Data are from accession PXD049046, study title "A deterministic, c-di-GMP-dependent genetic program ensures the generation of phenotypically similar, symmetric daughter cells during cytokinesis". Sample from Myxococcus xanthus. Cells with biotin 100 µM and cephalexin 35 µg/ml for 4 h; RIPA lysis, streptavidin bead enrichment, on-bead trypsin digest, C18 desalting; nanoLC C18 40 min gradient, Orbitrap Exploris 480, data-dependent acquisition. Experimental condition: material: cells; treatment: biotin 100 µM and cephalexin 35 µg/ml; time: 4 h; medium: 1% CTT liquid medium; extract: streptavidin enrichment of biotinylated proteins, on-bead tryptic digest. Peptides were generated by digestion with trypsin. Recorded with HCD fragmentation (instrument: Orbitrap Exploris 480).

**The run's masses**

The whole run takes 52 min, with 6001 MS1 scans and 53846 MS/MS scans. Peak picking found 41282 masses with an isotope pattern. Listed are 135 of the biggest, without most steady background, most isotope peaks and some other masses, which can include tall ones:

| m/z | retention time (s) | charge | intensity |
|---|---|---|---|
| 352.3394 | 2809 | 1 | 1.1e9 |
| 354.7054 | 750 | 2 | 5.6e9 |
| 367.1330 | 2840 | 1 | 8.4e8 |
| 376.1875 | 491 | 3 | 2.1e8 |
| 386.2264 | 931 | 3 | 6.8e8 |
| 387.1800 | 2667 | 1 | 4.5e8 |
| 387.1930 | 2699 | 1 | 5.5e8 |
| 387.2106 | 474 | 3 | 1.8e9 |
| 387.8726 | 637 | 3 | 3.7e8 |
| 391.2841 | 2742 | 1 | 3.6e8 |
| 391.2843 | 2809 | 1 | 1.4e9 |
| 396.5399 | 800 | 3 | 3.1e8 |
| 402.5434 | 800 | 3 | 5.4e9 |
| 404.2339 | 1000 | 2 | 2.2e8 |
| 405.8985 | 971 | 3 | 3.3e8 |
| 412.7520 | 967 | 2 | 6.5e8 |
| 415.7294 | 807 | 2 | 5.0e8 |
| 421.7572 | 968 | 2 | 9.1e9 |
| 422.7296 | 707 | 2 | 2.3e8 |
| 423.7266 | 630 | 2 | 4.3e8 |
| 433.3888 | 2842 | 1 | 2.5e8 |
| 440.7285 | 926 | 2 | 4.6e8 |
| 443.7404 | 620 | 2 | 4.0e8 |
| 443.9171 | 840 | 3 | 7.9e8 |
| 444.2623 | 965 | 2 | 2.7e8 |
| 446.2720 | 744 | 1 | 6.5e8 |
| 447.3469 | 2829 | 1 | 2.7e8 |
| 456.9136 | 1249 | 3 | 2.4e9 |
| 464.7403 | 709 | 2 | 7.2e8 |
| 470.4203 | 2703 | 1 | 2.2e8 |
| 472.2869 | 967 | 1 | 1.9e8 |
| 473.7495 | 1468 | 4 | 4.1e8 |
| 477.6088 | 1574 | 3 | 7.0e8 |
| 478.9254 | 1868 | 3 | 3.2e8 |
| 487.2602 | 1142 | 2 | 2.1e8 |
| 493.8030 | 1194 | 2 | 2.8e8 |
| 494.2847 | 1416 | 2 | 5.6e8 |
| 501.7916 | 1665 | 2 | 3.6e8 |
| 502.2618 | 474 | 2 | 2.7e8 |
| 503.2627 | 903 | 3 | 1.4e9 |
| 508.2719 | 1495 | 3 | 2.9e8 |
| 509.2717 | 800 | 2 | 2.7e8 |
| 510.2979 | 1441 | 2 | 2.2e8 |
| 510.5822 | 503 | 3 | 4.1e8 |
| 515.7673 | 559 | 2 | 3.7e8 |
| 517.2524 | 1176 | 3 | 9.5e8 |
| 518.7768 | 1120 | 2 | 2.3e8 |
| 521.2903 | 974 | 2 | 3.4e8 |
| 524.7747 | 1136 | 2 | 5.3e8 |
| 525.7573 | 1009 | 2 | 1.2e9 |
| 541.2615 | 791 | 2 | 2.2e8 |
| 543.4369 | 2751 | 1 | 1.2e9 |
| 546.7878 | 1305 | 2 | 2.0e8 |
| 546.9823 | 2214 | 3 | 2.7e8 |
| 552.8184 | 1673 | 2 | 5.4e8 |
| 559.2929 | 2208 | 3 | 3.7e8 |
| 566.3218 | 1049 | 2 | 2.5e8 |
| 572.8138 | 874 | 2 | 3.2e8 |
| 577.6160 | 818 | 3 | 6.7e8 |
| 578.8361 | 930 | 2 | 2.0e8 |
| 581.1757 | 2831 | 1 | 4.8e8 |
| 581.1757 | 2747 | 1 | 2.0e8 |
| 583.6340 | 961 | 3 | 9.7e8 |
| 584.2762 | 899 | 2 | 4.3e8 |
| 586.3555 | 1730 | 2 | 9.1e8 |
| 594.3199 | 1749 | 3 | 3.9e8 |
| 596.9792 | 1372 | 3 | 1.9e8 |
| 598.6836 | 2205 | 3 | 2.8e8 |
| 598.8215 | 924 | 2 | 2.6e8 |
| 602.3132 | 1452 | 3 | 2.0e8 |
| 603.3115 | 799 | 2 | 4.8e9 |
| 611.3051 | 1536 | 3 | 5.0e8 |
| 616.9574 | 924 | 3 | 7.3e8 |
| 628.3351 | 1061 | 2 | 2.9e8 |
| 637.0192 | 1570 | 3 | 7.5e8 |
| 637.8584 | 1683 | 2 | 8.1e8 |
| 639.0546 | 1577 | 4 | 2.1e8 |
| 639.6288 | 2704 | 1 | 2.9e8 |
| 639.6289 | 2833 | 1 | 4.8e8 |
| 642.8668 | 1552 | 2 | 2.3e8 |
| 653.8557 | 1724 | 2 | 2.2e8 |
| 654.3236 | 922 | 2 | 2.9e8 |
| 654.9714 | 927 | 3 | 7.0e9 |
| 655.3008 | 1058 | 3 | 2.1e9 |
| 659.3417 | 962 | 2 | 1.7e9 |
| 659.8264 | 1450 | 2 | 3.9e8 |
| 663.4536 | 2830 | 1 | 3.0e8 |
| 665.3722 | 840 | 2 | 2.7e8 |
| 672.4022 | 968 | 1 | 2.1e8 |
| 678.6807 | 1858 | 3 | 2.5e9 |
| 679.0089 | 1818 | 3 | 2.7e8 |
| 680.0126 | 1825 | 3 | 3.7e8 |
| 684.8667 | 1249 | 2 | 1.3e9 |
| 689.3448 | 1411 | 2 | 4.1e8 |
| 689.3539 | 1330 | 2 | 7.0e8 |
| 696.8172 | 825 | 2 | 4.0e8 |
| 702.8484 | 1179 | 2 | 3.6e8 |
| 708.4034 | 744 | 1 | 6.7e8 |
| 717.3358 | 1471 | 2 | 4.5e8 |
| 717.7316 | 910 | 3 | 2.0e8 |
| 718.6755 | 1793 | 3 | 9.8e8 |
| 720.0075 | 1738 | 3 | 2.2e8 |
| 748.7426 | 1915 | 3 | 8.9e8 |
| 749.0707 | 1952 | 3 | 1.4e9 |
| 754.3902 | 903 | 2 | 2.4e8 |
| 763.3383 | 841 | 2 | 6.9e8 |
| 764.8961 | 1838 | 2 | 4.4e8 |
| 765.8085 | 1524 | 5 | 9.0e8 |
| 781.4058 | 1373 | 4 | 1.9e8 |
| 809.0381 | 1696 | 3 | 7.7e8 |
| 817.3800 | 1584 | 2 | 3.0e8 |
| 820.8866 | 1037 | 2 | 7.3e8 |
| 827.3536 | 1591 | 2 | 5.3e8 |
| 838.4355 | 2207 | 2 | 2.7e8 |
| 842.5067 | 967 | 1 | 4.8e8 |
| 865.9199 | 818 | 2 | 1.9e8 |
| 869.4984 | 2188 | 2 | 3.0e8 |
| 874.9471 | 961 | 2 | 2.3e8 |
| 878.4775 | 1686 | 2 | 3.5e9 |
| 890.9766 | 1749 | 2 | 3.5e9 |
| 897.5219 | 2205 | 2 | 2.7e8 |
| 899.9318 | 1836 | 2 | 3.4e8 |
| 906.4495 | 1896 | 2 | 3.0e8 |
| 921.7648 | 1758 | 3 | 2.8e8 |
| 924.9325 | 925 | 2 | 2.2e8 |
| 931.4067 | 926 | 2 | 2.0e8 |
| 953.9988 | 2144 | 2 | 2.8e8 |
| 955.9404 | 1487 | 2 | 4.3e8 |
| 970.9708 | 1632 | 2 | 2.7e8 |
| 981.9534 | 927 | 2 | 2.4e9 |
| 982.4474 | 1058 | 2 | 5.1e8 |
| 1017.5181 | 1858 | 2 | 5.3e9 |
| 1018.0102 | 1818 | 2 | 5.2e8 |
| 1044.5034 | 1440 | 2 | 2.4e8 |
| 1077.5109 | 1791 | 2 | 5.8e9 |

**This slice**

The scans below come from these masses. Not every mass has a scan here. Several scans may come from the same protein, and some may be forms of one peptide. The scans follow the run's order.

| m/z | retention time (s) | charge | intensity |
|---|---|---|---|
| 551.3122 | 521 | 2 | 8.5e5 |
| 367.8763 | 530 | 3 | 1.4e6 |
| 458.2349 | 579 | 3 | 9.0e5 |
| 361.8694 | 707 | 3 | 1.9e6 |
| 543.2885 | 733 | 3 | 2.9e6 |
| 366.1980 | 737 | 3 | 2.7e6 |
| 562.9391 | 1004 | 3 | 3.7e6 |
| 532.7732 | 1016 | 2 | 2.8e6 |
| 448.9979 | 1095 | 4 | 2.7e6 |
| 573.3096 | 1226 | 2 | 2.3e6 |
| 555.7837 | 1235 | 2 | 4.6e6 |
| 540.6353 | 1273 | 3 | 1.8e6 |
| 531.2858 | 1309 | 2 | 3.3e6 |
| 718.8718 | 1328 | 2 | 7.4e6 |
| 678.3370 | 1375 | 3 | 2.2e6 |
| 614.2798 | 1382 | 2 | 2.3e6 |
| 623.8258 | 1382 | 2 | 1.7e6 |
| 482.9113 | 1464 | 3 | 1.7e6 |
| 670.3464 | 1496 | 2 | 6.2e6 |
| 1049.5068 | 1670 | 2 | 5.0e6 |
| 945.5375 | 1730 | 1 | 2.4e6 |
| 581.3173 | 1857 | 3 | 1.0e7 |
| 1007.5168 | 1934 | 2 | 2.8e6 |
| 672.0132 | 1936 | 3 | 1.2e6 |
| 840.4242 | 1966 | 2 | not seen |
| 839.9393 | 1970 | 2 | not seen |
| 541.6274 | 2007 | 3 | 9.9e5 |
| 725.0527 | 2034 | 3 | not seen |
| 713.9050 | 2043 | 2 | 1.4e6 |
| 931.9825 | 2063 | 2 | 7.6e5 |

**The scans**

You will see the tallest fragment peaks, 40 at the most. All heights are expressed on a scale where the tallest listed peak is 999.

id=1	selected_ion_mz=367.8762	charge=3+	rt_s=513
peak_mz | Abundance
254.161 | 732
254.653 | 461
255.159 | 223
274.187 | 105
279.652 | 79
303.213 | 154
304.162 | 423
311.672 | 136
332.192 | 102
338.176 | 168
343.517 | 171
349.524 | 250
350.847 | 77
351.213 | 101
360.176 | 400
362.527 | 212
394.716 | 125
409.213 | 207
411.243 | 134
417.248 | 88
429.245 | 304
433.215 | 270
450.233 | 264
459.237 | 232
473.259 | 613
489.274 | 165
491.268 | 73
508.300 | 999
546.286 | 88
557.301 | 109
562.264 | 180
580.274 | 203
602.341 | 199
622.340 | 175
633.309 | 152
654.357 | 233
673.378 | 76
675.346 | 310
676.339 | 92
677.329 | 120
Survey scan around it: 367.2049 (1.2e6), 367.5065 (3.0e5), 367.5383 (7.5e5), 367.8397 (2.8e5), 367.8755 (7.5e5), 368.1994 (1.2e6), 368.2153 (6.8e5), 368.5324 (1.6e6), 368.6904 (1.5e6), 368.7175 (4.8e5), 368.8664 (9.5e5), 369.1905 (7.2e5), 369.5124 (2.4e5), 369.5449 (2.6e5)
Call: RPPPPGAPGAGK
Match confidence: 99%
Alternative assignments: nothing close
Protein: Translation initiation factor IF-3 (infC, P48516)
Labelled peaks:
- 332.192: y4
- 429.245: y5
- 557.301: y7
- 654.357: y8
- 473.259: y11(2+)
- 254.161: b2
- 351.213: b3
- 602.341: b6
- 673.378: b7

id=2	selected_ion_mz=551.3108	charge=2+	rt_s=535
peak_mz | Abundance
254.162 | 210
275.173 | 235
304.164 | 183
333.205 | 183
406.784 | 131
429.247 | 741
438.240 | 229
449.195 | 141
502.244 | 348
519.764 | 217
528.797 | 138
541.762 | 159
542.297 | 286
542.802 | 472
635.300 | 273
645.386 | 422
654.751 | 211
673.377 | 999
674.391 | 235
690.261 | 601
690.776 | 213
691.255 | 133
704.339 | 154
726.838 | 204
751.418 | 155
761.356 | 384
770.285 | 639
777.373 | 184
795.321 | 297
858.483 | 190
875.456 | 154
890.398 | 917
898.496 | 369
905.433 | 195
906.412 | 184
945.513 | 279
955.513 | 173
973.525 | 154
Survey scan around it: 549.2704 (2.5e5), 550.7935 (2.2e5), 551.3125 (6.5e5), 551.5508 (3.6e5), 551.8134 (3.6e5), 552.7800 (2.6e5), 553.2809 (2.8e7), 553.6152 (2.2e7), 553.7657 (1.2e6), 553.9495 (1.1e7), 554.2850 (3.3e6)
Same neutral mass as scan 1, in a different charge state and at about the same time. Shared peaks include that scan's b2, b7 and y5.
Call: RPPPPGAPGAGK
Match confidence: 99%
Alternative assignments: nothing close
Protein: Translation initiation factor IF-3 (infC, P48516)
Labelled peaks:
- 275.173: y3
- 429.247: y5
- 751.418: y9
- 945.513: y11
- 254.162: b2
- 673.377: b7
- 898.496: b10
- 955.513: b11
- 333.205: b3-H2O
- 645.386: a7
- 542.802: precursor-NH3(2+)

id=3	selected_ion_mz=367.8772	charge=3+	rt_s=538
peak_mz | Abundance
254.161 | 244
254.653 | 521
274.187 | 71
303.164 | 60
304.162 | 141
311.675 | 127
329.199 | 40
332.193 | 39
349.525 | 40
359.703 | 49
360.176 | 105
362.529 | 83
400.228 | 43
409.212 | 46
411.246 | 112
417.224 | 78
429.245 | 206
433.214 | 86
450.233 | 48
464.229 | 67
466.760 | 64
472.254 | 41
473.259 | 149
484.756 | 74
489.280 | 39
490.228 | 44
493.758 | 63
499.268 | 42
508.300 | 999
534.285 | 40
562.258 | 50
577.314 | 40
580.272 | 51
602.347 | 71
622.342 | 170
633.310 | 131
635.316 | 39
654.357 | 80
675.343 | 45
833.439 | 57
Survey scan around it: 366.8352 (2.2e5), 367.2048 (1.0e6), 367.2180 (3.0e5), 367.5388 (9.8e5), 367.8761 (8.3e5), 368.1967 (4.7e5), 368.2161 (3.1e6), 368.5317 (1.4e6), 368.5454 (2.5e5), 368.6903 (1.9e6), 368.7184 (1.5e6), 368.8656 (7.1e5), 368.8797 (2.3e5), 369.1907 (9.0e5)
The same precursor as scan 1 and at about the same time. Shared peaks include that scan's b2, b6, y4, y5, y8 and y11(2+).
Call: RPPPPGAPGAGK
Match confidence: 99%
Alternative assignments: nothing close
Protein: Translation initiation factor IF-3 (infC, P48516)
Labelled peaks:
- 332.193: y4
- 429.245: y5
- 654.357: y8
- 473.259: y11(2+)
- 254.161: b2
- 602.347: b6

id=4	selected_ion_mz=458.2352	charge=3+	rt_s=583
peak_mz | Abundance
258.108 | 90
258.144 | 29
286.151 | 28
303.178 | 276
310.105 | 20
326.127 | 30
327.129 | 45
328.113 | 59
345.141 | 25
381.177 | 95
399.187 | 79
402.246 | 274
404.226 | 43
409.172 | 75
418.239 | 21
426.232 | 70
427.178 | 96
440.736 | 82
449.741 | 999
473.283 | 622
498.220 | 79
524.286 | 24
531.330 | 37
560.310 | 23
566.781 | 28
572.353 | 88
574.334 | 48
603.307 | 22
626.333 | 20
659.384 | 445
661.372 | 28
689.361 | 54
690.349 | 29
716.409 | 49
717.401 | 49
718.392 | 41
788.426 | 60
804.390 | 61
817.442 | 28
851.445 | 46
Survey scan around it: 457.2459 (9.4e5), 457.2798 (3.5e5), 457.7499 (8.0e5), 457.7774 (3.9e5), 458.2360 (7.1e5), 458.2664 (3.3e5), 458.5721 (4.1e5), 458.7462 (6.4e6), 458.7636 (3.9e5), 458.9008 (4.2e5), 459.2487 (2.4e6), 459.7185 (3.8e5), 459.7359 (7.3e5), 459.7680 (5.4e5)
Call: MGHPVPQSHVQR
Match confidence: 90%
Alternative assignments: nothing close
Protein: Tryptophan 2,3-dioxygenase (kynA, Q1CVR6)
Labelled peaks:
- 303.178: y2
- 402.246: y3
- 626.333: y5
- 851.445: y7
- 426.232: y7(2+)
- 524.286: y9(2+)
- 326.127: b3
- 286.151: y2-NH3
Likely co-fragmented peptide: QESVAVAGR/2 at m/z 458.75, with b2 258.108, b3 345.141, y5 473.283, y6 572.353, y7 659.384, y8 788.426

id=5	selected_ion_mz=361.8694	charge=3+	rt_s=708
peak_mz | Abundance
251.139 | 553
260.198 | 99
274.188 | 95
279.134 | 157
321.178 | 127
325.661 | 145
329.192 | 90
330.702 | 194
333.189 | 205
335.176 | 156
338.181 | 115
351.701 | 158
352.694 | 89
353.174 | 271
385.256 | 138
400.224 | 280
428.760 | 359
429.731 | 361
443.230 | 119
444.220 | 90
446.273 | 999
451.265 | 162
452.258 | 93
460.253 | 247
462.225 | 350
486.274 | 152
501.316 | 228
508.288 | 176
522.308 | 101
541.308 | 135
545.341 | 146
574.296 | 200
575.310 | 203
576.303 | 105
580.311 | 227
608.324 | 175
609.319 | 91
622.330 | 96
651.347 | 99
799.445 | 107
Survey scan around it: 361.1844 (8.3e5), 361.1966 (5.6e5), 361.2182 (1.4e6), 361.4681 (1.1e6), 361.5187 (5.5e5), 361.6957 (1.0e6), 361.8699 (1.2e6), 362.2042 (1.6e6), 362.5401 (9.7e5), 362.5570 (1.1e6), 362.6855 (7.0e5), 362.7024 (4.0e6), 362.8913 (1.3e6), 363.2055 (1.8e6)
Call: VANPHLAYAK
Match confidence: 90%
Alternative assignments: nothing close
Protein: UDP-3-O-acylglucosamine N-acyltransferase (lpxD, Q1D385)
Labelled peaks:
- 452.258: y4
- 351.701: y6(2+)
- 799.445: y7
- 400.224: y7(2+)

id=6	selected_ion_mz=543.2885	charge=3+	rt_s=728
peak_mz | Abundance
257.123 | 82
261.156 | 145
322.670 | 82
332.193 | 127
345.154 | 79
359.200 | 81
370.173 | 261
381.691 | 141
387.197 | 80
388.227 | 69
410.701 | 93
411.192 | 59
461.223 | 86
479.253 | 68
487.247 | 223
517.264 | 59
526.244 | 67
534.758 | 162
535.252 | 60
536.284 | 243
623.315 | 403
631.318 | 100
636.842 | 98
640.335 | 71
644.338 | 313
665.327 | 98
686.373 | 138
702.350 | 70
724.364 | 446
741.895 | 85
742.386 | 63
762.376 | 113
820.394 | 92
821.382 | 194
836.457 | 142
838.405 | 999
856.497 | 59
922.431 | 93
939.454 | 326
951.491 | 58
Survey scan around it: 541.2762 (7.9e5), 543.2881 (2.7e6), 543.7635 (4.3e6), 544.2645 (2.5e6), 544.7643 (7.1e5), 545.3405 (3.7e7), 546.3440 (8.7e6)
Call: GAQVIAHDPVSPHTAK
Match confidence: 90%
Alternative assignments: nothing close
Protein: UDP-glucose 6-dehydrogenase (MXAN_1048, Q1DDG4)
Labelled peaks:
- 640.335: y6
- 836.457: y8
- 951.491: y9
- 636.842: y12(2+)
- 686.373: y13(2+)
- 257.123: b3
- 536.284: y5-NH3
- 623.315: y6-NH3
- 741.895: y14-NH3(2+)

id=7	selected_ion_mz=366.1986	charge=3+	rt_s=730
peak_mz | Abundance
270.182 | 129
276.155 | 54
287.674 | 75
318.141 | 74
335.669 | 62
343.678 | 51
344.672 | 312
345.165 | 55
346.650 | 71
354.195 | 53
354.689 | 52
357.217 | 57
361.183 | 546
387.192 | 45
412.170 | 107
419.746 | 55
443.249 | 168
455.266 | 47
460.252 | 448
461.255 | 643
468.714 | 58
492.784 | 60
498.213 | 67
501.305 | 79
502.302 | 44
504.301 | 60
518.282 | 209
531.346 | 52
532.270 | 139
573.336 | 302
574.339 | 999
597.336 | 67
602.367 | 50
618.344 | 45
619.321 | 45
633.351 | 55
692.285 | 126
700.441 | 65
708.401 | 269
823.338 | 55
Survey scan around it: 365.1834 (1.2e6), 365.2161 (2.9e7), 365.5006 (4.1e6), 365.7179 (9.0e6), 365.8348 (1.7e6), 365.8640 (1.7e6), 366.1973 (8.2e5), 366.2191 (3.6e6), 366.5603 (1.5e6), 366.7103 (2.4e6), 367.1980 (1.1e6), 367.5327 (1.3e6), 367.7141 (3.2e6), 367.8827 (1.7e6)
Call: unassigned

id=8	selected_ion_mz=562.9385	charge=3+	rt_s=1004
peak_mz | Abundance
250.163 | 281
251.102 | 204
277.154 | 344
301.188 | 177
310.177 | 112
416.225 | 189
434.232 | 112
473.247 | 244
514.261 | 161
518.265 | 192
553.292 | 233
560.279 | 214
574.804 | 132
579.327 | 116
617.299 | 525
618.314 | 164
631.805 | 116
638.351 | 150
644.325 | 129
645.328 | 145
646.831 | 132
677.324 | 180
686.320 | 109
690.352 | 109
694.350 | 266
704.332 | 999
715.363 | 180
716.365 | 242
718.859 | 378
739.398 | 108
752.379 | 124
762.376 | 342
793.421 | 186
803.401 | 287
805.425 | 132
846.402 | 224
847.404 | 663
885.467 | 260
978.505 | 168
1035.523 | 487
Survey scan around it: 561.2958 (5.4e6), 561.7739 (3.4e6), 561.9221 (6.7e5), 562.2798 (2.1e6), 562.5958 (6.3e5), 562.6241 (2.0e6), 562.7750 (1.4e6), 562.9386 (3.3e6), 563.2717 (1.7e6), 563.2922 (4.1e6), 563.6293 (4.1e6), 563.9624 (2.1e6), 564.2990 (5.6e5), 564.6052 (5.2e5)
Call: YSGSGSLGGQVDEFKR
Match confidence: 99%
Alternative assignments: nothing close
Protein: Glycogen debranching enzyme GlgX (glgX, Q1DC37)
Labelled peaks:
- 579.327: y4
- 694.350: y5
- 793.421: y6
- 978.505: y8
- 1035.523: y9
- 518.265: y9(2+)
- 574.804: y10(2+)
- 618.314: y11(2+)
- 646.831: y12(2+)
- 690.352: y13(2+)
- 718.859: y14(2+)
- 762.376: y15(2+)
- 251.102: b2
- 677.324: y5-NH3

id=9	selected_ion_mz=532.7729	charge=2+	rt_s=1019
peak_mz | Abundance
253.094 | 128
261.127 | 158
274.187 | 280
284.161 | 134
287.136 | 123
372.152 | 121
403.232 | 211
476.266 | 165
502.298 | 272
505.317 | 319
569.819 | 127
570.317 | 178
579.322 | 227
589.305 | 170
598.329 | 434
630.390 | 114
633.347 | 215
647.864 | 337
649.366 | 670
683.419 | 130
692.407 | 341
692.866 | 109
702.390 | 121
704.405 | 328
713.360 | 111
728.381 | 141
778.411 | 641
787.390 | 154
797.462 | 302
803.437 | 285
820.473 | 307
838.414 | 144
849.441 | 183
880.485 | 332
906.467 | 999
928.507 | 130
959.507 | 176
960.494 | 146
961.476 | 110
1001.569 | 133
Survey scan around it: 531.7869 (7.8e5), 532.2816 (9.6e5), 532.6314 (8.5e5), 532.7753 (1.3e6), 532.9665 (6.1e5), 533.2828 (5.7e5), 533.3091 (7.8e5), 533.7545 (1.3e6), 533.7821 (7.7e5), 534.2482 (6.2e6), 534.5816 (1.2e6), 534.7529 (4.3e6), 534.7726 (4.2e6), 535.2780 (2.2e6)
Call: SAGAEFVEVR
Match confidence: 99%
Alternative assignments: nothing close
Protein: histidine kinase (MXAN_3343, Q1D732)
Labelled peaks:
- 274.187: y2
- 403.232: y3
- 502.298: y4
- 649.366: y5
- 778.411: y6
- 849.441: y7
- 906.467: y8
- 287.136: b4

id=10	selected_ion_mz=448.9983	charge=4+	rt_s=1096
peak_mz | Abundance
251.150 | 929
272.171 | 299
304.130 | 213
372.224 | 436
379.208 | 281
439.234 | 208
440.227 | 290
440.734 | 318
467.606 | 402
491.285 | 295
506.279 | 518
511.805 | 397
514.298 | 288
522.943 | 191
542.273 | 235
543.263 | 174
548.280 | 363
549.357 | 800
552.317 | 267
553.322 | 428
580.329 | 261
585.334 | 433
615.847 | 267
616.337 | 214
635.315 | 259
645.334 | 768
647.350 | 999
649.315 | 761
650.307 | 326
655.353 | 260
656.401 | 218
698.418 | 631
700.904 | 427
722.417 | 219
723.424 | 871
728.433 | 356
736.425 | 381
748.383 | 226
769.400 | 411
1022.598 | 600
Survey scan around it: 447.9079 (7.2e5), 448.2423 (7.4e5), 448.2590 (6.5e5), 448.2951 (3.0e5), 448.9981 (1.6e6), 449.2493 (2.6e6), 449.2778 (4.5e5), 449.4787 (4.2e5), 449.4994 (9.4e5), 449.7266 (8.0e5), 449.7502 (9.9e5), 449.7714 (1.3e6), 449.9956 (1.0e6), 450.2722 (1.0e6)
Call: GTYAGLAHPASIEHLKK
Match confidence: 90%
Alternative assignments: nothing close
Protein: Glycogen debranching enzyme GlgX (glgX, Q1DC37)
Labelled peaks:
- 1022.598: y9
- 511.805: y9(2+)
- 580.329: y10(2+)
- 615.847: y11(2+)
- 700.904: y13(2+)
- 467.606: y13(3+)
- 736.425: y14(2+)
- 491.285: y14(3+)
- 304.130: b3-H2O

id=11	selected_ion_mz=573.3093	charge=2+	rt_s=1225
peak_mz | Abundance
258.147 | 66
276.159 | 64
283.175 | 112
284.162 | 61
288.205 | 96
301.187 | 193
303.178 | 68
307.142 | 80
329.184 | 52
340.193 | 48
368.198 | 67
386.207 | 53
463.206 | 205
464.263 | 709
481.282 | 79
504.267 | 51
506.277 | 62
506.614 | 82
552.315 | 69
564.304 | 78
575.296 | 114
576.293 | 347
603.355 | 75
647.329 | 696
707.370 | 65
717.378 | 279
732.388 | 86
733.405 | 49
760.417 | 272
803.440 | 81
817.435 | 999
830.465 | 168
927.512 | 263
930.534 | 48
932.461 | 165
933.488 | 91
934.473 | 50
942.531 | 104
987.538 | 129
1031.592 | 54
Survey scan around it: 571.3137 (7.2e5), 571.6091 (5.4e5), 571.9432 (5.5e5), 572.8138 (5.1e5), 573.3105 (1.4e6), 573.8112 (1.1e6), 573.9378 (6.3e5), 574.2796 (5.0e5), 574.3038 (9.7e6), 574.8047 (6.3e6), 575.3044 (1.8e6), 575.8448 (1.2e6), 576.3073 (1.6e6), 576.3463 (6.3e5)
Call: GTGLGLAIC[Carbamidomethyl]QR
Match confidence: 99%
Alternative assignments: nothing close
Protein: histidine kinase (MXAN_3343, Q1D732)
Labelled peaks:
- 303.178: y2
- 463.206: y3
- 576.293: y4
- 647.329: y5
- 760.417: y6
- 817.435: y7
- 930.534: y8
- 987.538: y9
- 329.184: b4
- 386.207: b5
- 368.198: b5-H2O
- 481.282: b6-H2O
- 552.315: b7-H2O
- 301.187: a4
- 564.304: precursor-H2O(2+)

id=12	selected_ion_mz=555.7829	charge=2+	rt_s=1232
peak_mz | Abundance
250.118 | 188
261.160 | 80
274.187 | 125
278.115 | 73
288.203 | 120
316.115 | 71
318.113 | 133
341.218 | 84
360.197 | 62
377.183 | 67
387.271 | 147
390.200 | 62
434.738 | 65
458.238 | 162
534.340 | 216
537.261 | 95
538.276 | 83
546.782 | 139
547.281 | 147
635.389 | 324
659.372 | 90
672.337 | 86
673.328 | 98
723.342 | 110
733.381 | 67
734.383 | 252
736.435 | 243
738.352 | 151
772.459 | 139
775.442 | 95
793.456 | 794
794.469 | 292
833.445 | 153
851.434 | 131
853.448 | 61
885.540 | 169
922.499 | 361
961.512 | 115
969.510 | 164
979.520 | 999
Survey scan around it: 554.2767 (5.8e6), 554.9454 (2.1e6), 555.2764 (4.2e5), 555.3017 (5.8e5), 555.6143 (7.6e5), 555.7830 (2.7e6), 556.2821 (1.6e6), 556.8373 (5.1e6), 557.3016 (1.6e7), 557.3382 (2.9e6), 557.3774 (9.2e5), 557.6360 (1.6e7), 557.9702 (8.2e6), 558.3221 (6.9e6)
Call: MGEGTTFVIR
Match confidence: 99%
Alternative assignments: nothing close
Protein: histidine kinase (MXAN_3343, Q1D732)
Labelled peaks:
- 288.203: y2
- 387.271: y3
- 534.340: y4
- 635.389: y5
- 736.435: y6
- 793.456: y7
- 922.499: y8
- 979.520: y9
- 318.113: b3
- 775.442: y7-H2O
- 961.512: y9-H2O
- 546.782: precursor-H2O(2+)
- 547.281: precursor-H2O(2+)+i

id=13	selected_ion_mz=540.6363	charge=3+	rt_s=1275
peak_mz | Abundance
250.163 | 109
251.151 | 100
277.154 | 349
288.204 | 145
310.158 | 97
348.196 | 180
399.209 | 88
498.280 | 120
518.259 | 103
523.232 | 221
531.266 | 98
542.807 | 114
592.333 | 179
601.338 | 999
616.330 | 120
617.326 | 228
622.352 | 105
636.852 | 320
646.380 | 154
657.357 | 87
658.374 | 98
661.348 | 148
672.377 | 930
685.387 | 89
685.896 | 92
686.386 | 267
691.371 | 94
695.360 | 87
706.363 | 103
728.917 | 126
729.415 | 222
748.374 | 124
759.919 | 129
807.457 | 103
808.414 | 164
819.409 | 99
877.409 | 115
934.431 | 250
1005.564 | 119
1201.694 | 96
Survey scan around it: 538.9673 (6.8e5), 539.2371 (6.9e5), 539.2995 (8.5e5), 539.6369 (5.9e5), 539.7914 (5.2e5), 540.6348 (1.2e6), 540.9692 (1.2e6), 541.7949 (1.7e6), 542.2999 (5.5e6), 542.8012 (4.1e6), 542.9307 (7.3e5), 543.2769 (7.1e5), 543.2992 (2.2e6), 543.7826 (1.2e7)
Call: YLAAPVFGRPTAAASK
Match confidence: 90%
Alternative assignments: nothing close
Protein: 3-hydroxyisobutyrate dehydrogenase family protein (MXAN_4748, Q1D363)
Labelled peaks:
- 1005.564: y10
- 601.338: y12(2+)
- 636.852: y13(2+)
- 672.377: y14(2+)
- 728.917: y15(2+)
- 277.154: b2
- 348.196: b3
- 658.374: b13(2+)
- 592.333: y12-H2O(2+)
- 498.280: b5-H2O
- 729.415: y15(2+)+i
Likely co-fragmented peptide: FGEMVDDLR/2 at m/z 541.25, with y2 288.204, y4 518.259, y5 617.326, y7 877.409, y8 934.431

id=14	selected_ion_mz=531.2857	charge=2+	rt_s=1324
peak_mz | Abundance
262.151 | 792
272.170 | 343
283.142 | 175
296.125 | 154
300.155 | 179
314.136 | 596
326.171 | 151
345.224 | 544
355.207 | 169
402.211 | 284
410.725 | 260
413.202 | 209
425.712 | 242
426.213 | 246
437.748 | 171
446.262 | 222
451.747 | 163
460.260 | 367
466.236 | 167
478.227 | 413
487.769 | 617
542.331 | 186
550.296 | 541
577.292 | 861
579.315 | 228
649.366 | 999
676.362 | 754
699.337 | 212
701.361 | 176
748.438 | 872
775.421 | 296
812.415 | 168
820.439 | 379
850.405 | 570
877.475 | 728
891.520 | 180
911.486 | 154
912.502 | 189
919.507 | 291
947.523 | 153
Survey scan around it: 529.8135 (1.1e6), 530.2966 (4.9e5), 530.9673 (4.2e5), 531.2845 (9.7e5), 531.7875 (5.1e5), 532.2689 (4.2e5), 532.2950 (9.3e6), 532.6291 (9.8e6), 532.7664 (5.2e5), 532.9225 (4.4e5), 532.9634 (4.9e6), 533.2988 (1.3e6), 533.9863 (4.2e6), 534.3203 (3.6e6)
Call: SPEVVEVFR
Match confidence: 99%
Alternative assignments: nothing close
Protein: Tryptophan 2,3-dioxygenase (kynA, Q1CVR6)
Labelled peaks:
- 550.296: y4
- 649.366: y5
- 748.438: y6
- 877.475: y7
- 487.769: y8(2+)
- 314.136: b3
- 413.202: b4
- 296.125: b3-H2O
- 326.171: internal PEV

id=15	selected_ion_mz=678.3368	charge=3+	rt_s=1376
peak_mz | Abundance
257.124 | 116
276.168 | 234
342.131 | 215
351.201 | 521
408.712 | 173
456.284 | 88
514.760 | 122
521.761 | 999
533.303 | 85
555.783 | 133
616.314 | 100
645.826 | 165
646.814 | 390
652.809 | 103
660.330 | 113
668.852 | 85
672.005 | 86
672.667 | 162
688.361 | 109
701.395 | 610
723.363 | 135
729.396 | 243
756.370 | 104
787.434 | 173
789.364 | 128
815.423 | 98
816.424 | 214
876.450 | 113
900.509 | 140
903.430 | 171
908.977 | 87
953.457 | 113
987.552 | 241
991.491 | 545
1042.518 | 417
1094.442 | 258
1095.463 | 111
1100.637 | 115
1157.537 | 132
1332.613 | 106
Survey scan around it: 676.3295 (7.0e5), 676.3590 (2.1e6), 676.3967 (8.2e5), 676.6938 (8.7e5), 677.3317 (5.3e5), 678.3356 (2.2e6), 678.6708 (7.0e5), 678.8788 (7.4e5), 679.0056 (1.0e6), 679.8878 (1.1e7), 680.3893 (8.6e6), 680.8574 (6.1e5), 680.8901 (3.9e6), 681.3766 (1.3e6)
Call: KVEVC[Carbamidomethyl]LFDPEDPAKETR
Match confidence: 99%
Alternative assignments: nothing close
Protein: Glycogen debranching enzyme GlgX (glgX, Q1DC37)
Labelled peaks:
- 276.168: y2
- 533.303: y4
- 701.395: y6
- 351.201: y6(2+)
- 816.424: y7
- 408.712: y7(2+)
- 1042.518: y9
- 521.761: y9(2+)
- 1157.537: y10
- 652.809: y11(2+)
- 789.364: y13(2+)
- 903.430: y15(2+)
- 456.284: b4
- 616.314: b5
- 729.396: b6
- 991.491: b8
- 1332.613: b11
- 672.667: precursor-NH3(3+)
- 342.131: internal DPE

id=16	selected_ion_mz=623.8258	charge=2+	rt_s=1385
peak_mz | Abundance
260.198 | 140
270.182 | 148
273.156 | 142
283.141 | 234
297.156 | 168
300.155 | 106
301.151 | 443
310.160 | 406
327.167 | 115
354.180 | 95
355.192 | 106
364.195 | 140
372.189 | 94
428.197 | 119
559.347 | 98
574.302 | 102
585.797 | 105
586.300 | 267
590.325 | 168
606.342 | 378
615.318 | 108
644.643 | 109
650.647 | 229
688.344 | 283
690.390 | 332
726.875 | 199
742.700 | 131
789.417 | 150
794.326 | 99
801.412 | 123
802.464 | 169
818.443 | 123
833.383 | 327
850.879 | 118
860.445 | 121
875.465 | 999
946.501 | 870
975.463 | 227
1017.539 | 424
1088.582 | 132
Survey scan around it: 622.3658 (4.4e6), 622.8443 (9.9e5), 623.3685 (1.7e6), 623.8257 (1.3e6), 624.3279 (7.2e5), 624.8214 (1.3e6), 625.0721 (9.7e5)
Call: ASAAAGQMADLLK
Match confidence: 99%
Alternative assignments: nothing close
Protein: UDP-3-O-acylglucosamine N-acyltransferase (lpxD, Q1D385)
Labelled peaks:
- 260.198: y2
- 559.347: y5
- 690.390: y6
- 818.443: y7
- 875.465: y8
- 946.501: y9
- 1017.539: y10
- 1088.582: y11
- 301.151: b4
- 372.189: b5
- 801.412: y7-NH3
- 283.141: b4-H2O
- 354.180: b5-H2O
- 273.156: a4
- 615.318: precursor-NH3(2+)
- 300.155: internal ADL

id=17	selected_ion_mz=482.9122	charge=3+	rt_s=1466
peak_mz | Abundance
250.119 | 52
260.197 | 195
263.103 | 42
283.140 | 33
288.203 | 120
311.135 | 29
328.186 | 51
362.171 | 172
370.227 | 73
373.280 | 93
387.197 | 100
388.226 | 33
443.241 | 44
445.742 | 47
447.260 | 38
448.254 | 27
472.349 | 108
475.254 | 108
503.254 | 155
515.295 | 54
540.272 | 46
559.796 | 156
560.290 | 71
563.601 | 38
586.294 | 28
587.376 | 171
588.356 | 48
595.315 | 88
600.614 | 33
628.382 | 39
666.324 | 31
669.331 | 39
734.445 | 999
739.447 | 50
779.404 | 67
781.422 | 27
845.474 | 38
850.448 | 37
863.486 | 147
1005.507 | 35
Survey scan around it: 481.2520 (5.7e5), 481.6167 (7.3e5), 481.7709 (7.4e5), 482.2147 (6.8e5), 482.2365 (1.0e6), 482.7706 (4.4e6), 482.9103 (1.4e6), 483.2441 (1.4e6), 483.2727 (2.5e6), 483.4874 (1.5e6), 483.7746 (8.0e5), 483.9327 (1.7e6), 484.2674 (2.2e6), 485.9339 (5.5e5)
Call: EGAALDDFLKPDR
Match confidence: 99%
Alternative assignments: nothing close
Protein: UDP-glucose 6-dehydrogenase (MXAN_1048, Q1DDG4)
Labelled peaks:
- 387.197: y3
- 515.295: y4
- 628.382: y5
- 388.226: y6(2+)
- 445.742: y7(2+)
- 1005.507: y8
- 503.254: y8(2+)
- 559.796: y9(2+)
- 595.315: y10(2+)
- 311.135: b4-H2O
Likely co-fragmented peptide: TEFDVILK/2 at m/z 482.77, with y2 260.197, y3 373.280, y4 472.349, y5 587.376, y6 734.445, y7 863.486

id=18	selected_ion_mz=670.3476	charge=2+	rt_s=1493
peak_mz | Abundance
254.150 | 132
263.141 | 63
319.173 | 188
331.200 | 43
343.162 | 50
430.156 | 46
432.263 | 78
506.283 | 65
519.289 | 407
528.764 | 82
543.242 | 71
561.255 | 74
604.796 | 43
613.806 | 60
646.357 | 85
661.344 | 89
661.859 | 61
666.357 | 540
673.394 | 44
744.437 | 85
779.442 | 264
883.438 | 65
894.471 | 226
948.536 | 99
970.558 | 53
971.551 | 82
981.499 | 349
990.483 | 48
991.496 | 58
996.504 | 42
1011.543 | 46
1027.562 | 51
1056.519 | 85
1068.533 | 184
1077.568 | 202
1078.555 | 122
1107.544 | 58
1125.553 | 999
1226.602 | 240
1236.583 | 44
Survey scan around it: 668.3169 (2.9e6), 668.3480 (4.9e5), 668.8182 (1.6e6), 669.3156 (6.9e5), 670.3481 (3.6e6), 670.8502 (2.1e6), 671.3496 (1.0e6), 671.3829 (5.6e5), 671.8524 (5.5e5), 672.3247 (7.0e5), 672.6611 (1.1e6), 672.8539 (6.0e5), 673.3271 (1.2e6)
Call: LTGSSDLFSLSGR
Match confidence: 99%
Alternative assignments: nothing close
Protein: Glycogen debranching enzyme GlgX (glgX, Q1DC37)
Labelled peaks:
- 319.173: y3
- 519.289: y5
- 666.357: y6
- 779.442: y7
- 894.471: y8
- 981.499: y9
- 1068.533: y10
- 1125.553: y11
- 1226.602: y12
- 613.806: y12(2+)
- 561.255: b6
- 1107.544: y11-H2O
- 604.796: y12-H2O(2+)
- 254.150: b3-H2O
- 543.242: b6-H2O
- 661.344: precursor-H2O(2+)

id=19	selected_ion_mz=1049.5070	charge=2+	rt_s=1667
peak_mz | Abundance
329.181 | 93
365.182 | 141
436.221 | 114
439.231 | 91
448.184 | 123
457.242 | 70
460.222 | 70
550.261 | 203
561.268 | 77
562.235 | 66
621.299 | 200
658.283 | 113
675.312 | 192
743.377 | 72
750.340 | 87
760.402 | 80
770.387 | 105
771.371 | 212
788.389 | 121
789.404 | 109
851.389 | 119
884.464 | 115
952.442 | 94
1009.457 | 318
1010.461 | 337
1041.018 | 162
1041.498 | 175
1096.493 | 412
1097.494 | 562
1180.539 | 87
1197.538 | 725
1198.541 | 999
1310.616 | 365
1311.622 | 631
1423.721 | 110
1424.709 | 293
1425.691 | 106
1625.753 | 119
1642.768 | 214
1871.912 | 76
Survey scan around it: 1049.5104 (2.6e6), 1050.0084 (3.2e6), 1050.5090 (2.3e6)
Call: no confident match

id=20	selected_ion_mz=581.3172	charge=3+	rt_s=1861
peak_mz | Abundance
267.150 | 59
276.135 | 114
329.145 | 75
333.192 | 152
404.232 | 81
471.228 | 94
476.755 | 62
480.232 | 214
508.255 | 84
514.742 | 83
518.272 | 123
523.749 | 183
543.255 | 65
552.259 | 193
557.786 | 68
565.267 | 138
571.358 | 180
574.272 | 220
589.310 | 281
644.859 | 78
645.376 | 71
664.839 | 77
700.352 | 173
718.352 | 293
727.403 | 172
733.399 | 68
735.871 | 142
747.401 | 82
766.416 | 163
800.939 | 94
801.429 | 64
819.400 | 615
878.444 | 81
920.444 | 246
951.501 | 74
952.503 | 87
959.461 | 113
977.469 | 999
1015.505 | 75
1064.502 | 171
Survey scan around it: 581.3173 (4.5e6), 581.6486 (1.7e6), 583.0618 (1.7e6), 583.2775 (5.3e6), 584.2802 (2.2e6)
Call: AAFFQIIHQDPVLSR
Match confidence: 60%
Alternative assignments: nothing close
Protein: Glycogen debranching enzyme GlgX (glgX, Q1DC37), if the peptide is right
Labelled peaks:
- 571.358: y5
- 951.501: y8
- 565.267: b5
- 644.859: y11-NH3(2+)
- 952.503: y8+i

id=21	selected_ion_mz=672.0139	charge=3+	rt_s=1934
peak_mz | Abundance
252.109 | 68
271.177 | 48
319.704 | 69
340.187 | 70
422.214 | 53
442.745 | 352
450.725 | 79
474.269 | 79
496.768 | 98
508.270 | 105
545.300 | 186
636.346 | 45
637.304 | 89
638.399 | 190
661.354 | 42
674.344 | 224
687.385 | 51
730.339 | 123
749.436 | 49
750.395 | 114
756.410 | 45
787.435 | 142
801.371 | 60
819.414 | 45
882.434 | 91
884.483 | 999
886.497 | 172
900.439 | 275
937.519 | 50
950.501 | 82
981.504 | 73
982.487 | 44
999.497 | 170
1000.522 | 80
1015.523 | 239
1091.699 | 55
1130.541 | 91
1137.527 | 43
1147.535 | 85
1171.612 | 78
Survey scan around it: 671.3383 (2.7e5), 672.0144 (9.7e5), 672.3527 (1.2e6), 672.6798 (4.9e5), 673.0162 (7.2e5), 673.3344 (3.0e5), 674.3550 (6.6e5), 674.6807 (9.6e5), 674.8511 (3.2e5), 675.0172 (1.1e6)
Call: VVGSDGSQLGVMPLEAALDR
Match confidence: 99%
Alternative assignments: nothing close
Protein: Translation initiation factor IF-3 (infC, P48516)
Labelled peaks:
- 474.269: y4
- 545.300: y5
- 674.344: y6
- 787.435: y7
- 884.483: y8
- 442.745: y8(2+)
- 1015.523: y9
- 508.270: y9(2+)
- 1171.612: y11
- 750.395: y14(2+)
- 730.339: b8
- 900.439: b10
- 999.497: b11
- 1130.541: b12
- 882.434: b10-H2O
- 981.504: b11-H2O
- 982.487: b11-NH3
- 340.187: internal PLE

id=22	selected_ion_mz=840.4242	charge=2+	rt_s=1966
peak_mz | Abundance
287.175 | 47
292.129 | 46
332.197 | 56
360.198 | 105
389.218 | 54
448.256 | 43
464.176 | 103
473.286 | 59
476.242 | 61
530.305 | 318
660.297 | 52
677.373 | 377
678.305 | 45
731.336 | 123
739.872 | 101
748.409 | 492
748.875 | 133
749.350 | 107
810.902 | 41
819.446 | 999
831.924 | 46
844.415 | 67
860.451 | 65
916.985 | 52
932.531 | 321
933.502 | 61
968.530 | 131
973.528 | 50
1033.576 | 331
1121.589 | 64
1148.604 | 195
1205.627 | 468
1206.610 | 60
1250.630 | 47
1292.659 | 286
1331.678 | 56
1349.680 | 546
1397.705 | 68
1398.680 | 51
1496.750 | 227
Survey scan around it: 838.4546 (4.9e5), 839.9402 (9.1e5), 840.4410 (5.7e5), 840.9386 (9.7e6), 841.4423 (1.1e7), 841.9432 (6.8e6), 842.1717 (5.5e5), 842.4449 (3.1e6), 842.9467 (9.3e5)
Call: APIFEGYAQLIAEEK isolated at M+1
Match confidence: 25%
Alternative assignments: nothing close
Protein: 3-hydroxyisobutyrate dehydrogenase family protein (MXAN_4748, Q1D363), if the peptide is right
Labelled peaks:
- 476.242: y4
- 1121.589: y10
- 1250.630: y11
- 1397.705: y12

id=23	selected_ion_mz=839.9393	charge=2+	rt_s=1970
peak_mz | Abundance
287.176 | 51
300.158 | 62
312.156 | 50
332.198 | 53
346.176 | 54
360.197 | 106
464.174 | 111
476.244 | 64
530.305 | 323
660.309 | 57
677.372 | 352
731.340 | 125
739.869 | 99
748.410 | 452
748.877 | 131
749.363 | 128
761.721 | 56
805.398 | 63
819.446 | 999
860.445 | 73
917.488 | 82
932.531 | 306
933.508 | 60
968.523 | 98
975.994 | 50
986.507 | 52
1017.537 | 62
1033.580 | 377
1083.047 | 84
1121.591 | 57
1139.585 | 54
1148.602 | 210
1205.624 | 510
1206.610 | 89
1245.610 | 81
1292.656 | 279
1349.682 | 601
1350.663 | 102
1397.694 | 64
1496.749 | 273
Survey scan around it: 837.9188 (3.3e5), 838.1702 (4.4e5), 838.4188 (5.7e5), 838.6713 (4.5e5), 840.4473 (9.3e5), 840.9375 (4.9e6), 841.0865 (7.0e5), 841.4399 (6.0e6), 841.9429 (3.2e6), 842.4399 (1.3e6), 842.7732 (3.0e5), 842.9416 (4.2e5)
Call: APIFEGYAQLIAEEK
Match confidence: 60%
Alternative assignments: nothing close
Protein: 3-hydroxyisobutyrate dehydrogenase family protein (MXAN_4748, Q1D363), if the peptide is right
Labelled peaks:
- 476.244: y4
- 1121.591: y10
- 1397.694: y12
Likely co-fragmented peptide: ALFGSGDTIAAFGLNAR/2 at m/z 840.94, with b3 332.198, y3 360.197, y5 530.305, y6 677.372, y7 748.410, y8 819.446, y9 932.531, y10 1033.580, y11 1148.602, y12 1205.624, y13 1292.656, y14 1349.682, y15 1496.749

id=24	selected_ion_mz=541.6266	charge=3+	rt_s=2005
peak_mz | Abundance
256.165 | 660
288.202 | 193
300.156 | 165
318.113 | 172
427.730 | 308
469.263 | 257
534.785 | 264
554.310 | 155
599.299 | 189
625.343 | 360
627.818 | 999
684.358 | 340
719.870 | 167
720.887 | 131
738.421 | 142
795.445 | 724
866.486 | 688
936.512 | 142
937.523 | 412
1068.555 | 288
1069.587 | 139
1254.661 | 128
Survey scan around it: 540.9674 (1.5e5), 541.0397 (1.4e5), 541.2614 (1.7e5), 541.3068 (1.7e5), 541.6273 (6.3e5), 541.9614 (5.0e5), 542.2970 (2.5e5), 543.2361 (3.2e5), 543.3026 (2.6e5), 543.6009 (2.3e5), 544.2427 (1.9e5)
Call: LAALGEMAAGLAHEIR
Match confidence: 99%
Alternative assignments: nothing close
Protein: histidine kinase (MXAN_3343, Q1D732)
Labelled peaks:
- 288.202: y2
- 554.310: y4
- 625.343: y5
- 738.421: y6
- 795.445: y7
- 866.486: y8
- 937.523: y9
- 469.263: y9(2+)
- 1068.555: y10
- 534.785: y10(2+)
- 599.299: y11(2+)
- 627.818: y12(2+)
- 684.358: y13(2+)
- 719.870: y14(2+)
- 256.165: b3
- 1069.587: b12
- 300.156: internal LGE
- 318.113: internal GEM

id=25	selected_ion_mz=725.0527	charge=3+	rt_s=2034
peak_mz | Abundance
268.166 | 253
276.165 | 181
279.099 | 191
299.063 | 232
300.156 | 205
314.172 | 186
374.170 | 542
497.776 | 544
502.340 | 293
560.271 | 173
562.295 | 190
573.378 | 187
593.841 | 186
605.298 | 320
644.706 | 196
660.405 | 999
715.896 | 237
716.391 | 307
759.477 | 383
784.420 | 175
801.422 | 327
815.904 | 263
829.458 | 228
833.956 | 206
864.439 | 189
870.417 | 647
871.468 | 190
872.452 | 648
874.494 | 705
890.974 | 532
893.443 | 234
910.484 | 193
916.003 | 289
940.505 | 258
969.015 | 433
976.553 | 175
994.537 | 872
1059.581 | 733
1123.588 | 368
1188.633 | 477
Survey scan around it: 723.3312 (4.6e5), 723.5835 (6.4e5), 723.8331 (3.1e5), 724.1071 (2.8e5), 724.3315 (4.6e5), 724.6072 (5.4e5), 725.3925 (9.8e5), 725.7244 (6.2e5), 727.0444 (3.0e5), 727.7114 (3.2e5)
Call: LADAYAPVAIEGQDVSALLTR
Match confidence: 99%
Alternative assignments: nothing close
Protein: IF-2 protein (BHS09_25360, A0AAE6G313)
Labelled peaks:
- 276.165: y2
- 502.340: y4
- 573.378: y5
- 660.405: y6
- 759.477: y7
- 874.494: y8
- 1059.581: y10
- 1188.633: y11
- 300.156: b3
- 605.298: b6
- 801.422: b8
- 872.452: b9
- 268.166: internal APV
- 314.172: internal AIE

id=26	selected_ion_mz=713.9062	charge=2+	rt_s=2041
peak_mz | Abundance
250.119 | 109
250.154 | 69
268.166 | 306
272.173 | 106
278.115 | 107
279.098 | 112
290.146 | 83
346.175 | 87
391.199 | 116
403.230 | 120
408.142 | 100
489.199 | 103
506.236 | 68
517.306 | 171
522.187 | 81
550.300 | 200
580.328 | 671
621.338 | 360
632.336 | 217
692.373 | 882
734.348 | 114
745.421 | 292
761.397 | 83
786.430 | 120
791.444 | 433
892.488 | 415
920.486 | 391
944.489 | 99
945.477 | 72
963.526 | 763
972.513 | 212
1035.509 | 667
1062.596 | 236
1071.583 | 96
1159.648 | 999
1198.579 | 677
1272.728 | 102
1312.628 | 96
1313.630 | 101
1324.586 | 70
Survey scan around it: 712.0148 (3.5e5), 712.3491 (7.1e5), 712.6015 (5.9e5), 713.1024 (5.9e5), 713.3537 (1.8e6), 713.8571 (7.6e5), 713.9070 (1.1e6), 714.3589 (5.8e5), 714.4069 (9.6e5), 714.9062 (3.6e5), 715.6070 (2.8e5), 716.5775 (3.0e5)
Call: GPLPVAFLDTAVAR
Match confidence: 99%
Alternative assignments: nothing close
Protein: histidine kinase (MXAN_3343, Q1D732)
Labelled peaks:
- 517.306: y5
- 632.336: y6
- 745.421: y7
- 892.488: y8
- 963.526: y9
- 1062.596: y10
- 1159.648: y11
- 580.328: y11(2+)
- 1272.728: y12
- 268.166: b3
- 250.154: b3-H2O

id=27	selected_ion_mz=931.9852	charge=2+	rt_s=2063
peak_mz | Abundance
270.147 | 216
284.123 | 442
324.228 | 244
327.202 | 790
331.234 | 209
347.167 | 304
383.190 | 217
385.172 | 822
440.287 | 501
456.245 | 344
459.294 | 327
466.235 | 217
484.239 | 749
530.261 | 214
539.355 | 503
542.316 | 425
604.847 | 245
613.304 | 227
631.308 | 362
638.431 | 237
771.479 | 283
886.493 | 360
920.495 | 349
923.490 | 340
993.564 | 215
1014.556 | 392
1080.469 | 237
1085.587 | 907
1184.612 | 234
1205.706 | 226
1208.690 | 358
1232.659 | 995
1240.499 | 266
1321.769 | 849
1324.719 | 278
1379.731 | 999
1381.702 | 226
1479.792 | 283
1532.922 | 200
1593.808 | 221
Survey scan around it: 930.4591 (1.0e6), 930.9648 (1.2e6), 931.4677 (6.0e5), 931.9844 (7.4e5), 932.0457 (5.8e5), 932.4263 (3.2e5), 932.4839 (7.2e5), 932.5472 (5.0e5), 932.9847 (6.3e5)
Call: TPADVFFAQDAGALGALAK
Match confidence: 99%
Alternative assignments: nothing close
Protein: Iron ABC transporter substrate-binding protein (BHS09_03890, A0AAE6FVP4)
Labelled peaks:
- 331.234: y3
- 459.294: y5
- 771.479: y9
- 886.493: y10
- 1014.556: y11
- 1085.587: y12
- 1232.659: y13
- 1379.731: y14
- 1593.808: y16
- 270.147: b3
- 385.172: b4
- 484.239: b5
- 631.308: b6
- 466.235: b5-H2O
- 613.304: b6-H2O
- 456.245: a5
- 284.123: internal PAD
- 383.190: internal PADV
- 530.261: internal PADVF

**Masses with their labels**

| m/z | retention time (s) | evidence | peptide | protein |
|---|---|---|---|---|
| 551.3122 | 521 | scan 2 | RPPPPGAPGAGK | infC |
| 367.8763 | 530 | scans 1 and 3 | RPPPPGAPGAGK | infC |
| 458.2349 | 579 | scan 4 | MGHPVPQSHVQR | kynA |
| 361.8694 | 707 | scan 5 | VANPHLAYAK | lpxD |
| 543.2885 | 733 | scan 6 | GAQVIAHDPVSPHTAK | UDP-glucose 6-dehydrogenase (Q1DDG4) |
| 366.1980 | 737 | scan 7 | not assigned | - |
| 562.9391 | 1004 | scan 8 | YSGSGSLGGQVDEFKR | glgX |
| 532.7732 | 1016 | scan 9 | SAGAEFVEVR | histidine kinase (Q1D732) |
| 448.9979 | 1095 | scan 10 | GTYAGLAHPASIEHLKK | glgX |
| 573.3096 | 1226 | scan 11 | GTGLGLAIC[Carbamidomethyl]QR | histidine kinase (Q1D732) |
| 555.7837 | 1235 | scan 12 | MGEGTTFVIR | histidine kinase (Q1D732) |
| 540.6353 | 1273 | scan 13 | YLAAPVFGRPTAAASK | 3-hydroxyisobutyrate dehydrogenase family protein (Q1D363) |
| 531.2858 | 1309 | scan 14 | SPEVVEVFR | kynA |
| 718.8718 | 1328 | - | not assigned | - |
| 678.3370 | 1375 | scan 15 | KVEVC[Carbamidomethyl]LFDPEDPAKETR | glgX |
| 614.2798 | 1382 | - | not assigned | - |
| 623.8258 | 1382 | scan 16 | ASAAAGQMADLLK | lpxD |
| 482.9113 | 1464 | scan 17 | EGAALDDFLKPDR | UDP-glucose 6-dehydrogenase (Q1DDG4) |
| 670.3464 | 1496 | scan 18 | LTGSSDLFSLSGR | glgX |
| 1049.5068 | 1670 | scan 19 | not assigned | - |
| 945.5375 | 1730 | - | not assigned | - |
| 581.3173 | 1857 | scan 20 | AAFFQIIHQDPVLSR (uncertain) | glgX, if the peptide is right |
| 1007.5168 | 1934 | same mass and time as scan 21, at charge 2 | VVGSDGSQLGVMPLEAALDR | infC |
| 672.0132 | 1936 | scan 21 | VVGSDGSQLGVMPLEAALDR | infC |
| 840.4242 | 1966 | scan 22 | APIFEGYAQLIAEEK isolated at M+1 (only a guess) | 3-hydroxyisobutyrate dehydrogenase family protein (Q1D363), if the peptide is right |
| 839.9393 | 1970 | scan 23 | APIFEGYAQLIAEEK (uncertain) | 3-hydroxyisobutyrate dehydrogenase family protein (Q1D363), if the peptide is right |
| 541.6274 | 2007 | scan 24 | LAALGEMAAGLAHEIR | histidine kinase (Q1D732) |
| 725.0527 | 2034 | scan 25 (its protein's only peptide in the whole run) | LADAYAPVAIEGQDVSALLTR | IF-2 protein (A0AAE6G313) (rests on one peptide) |
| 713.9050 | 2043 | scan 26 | GPLPVAFLDTAVAR | histidine kinase (Q1D732) |
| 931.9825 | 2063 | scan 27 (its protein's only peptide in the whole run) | TPADVFFAQDAGALGALAK | Iron ABC transporter substrate-binding protein (A0AAE6FVP4) (rests on one peptide) |

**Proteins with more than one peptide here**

- Scans 1, 2, 3 and 21: 2 peptides of Translation initiation factor IF-3 (infC, P48516). These scans cover residues 28-47 and 198-209 of its 247 residues.
- Scans 4 and 14: 2 peptides of Tryptophan 2,3-dioxygenase (kynA, Q1CVR6). These scans cover residues 179-190 and 199-207 of its 291 residues.
- Scans 5 and 16: 2 peptides of UDP-3-O-acylglucosamine N-acyltransferase (lpxD, Q1D385). These scans cover residues 75-84 and 319-331 of its 349 residues.
- Scans 6 and 17: 2 peptides of UDP-glucose 6-dehydrogenase (MXAN_1048, Q1DDG4). These scans cover residues 153-165 and 343-358 of its 432 residues.
- Scans 8, 10, 15 and 18: 4 peptides of Glycogen debranching enzyme GlgX (glgX, Q1DC37). These scans cover residues 34-50, 187-203, 246-261 and 436-448 of its 713 residues. Scan 20 may belong here too.
- Scans 9, 11, 12, 24 and 26: 5 peptides of histidine kinase (MXAN_3343, Q1D732). These scans cover residues 341-354, 469-484, 619-628, 655-665 and 680-689 of its 747 residues.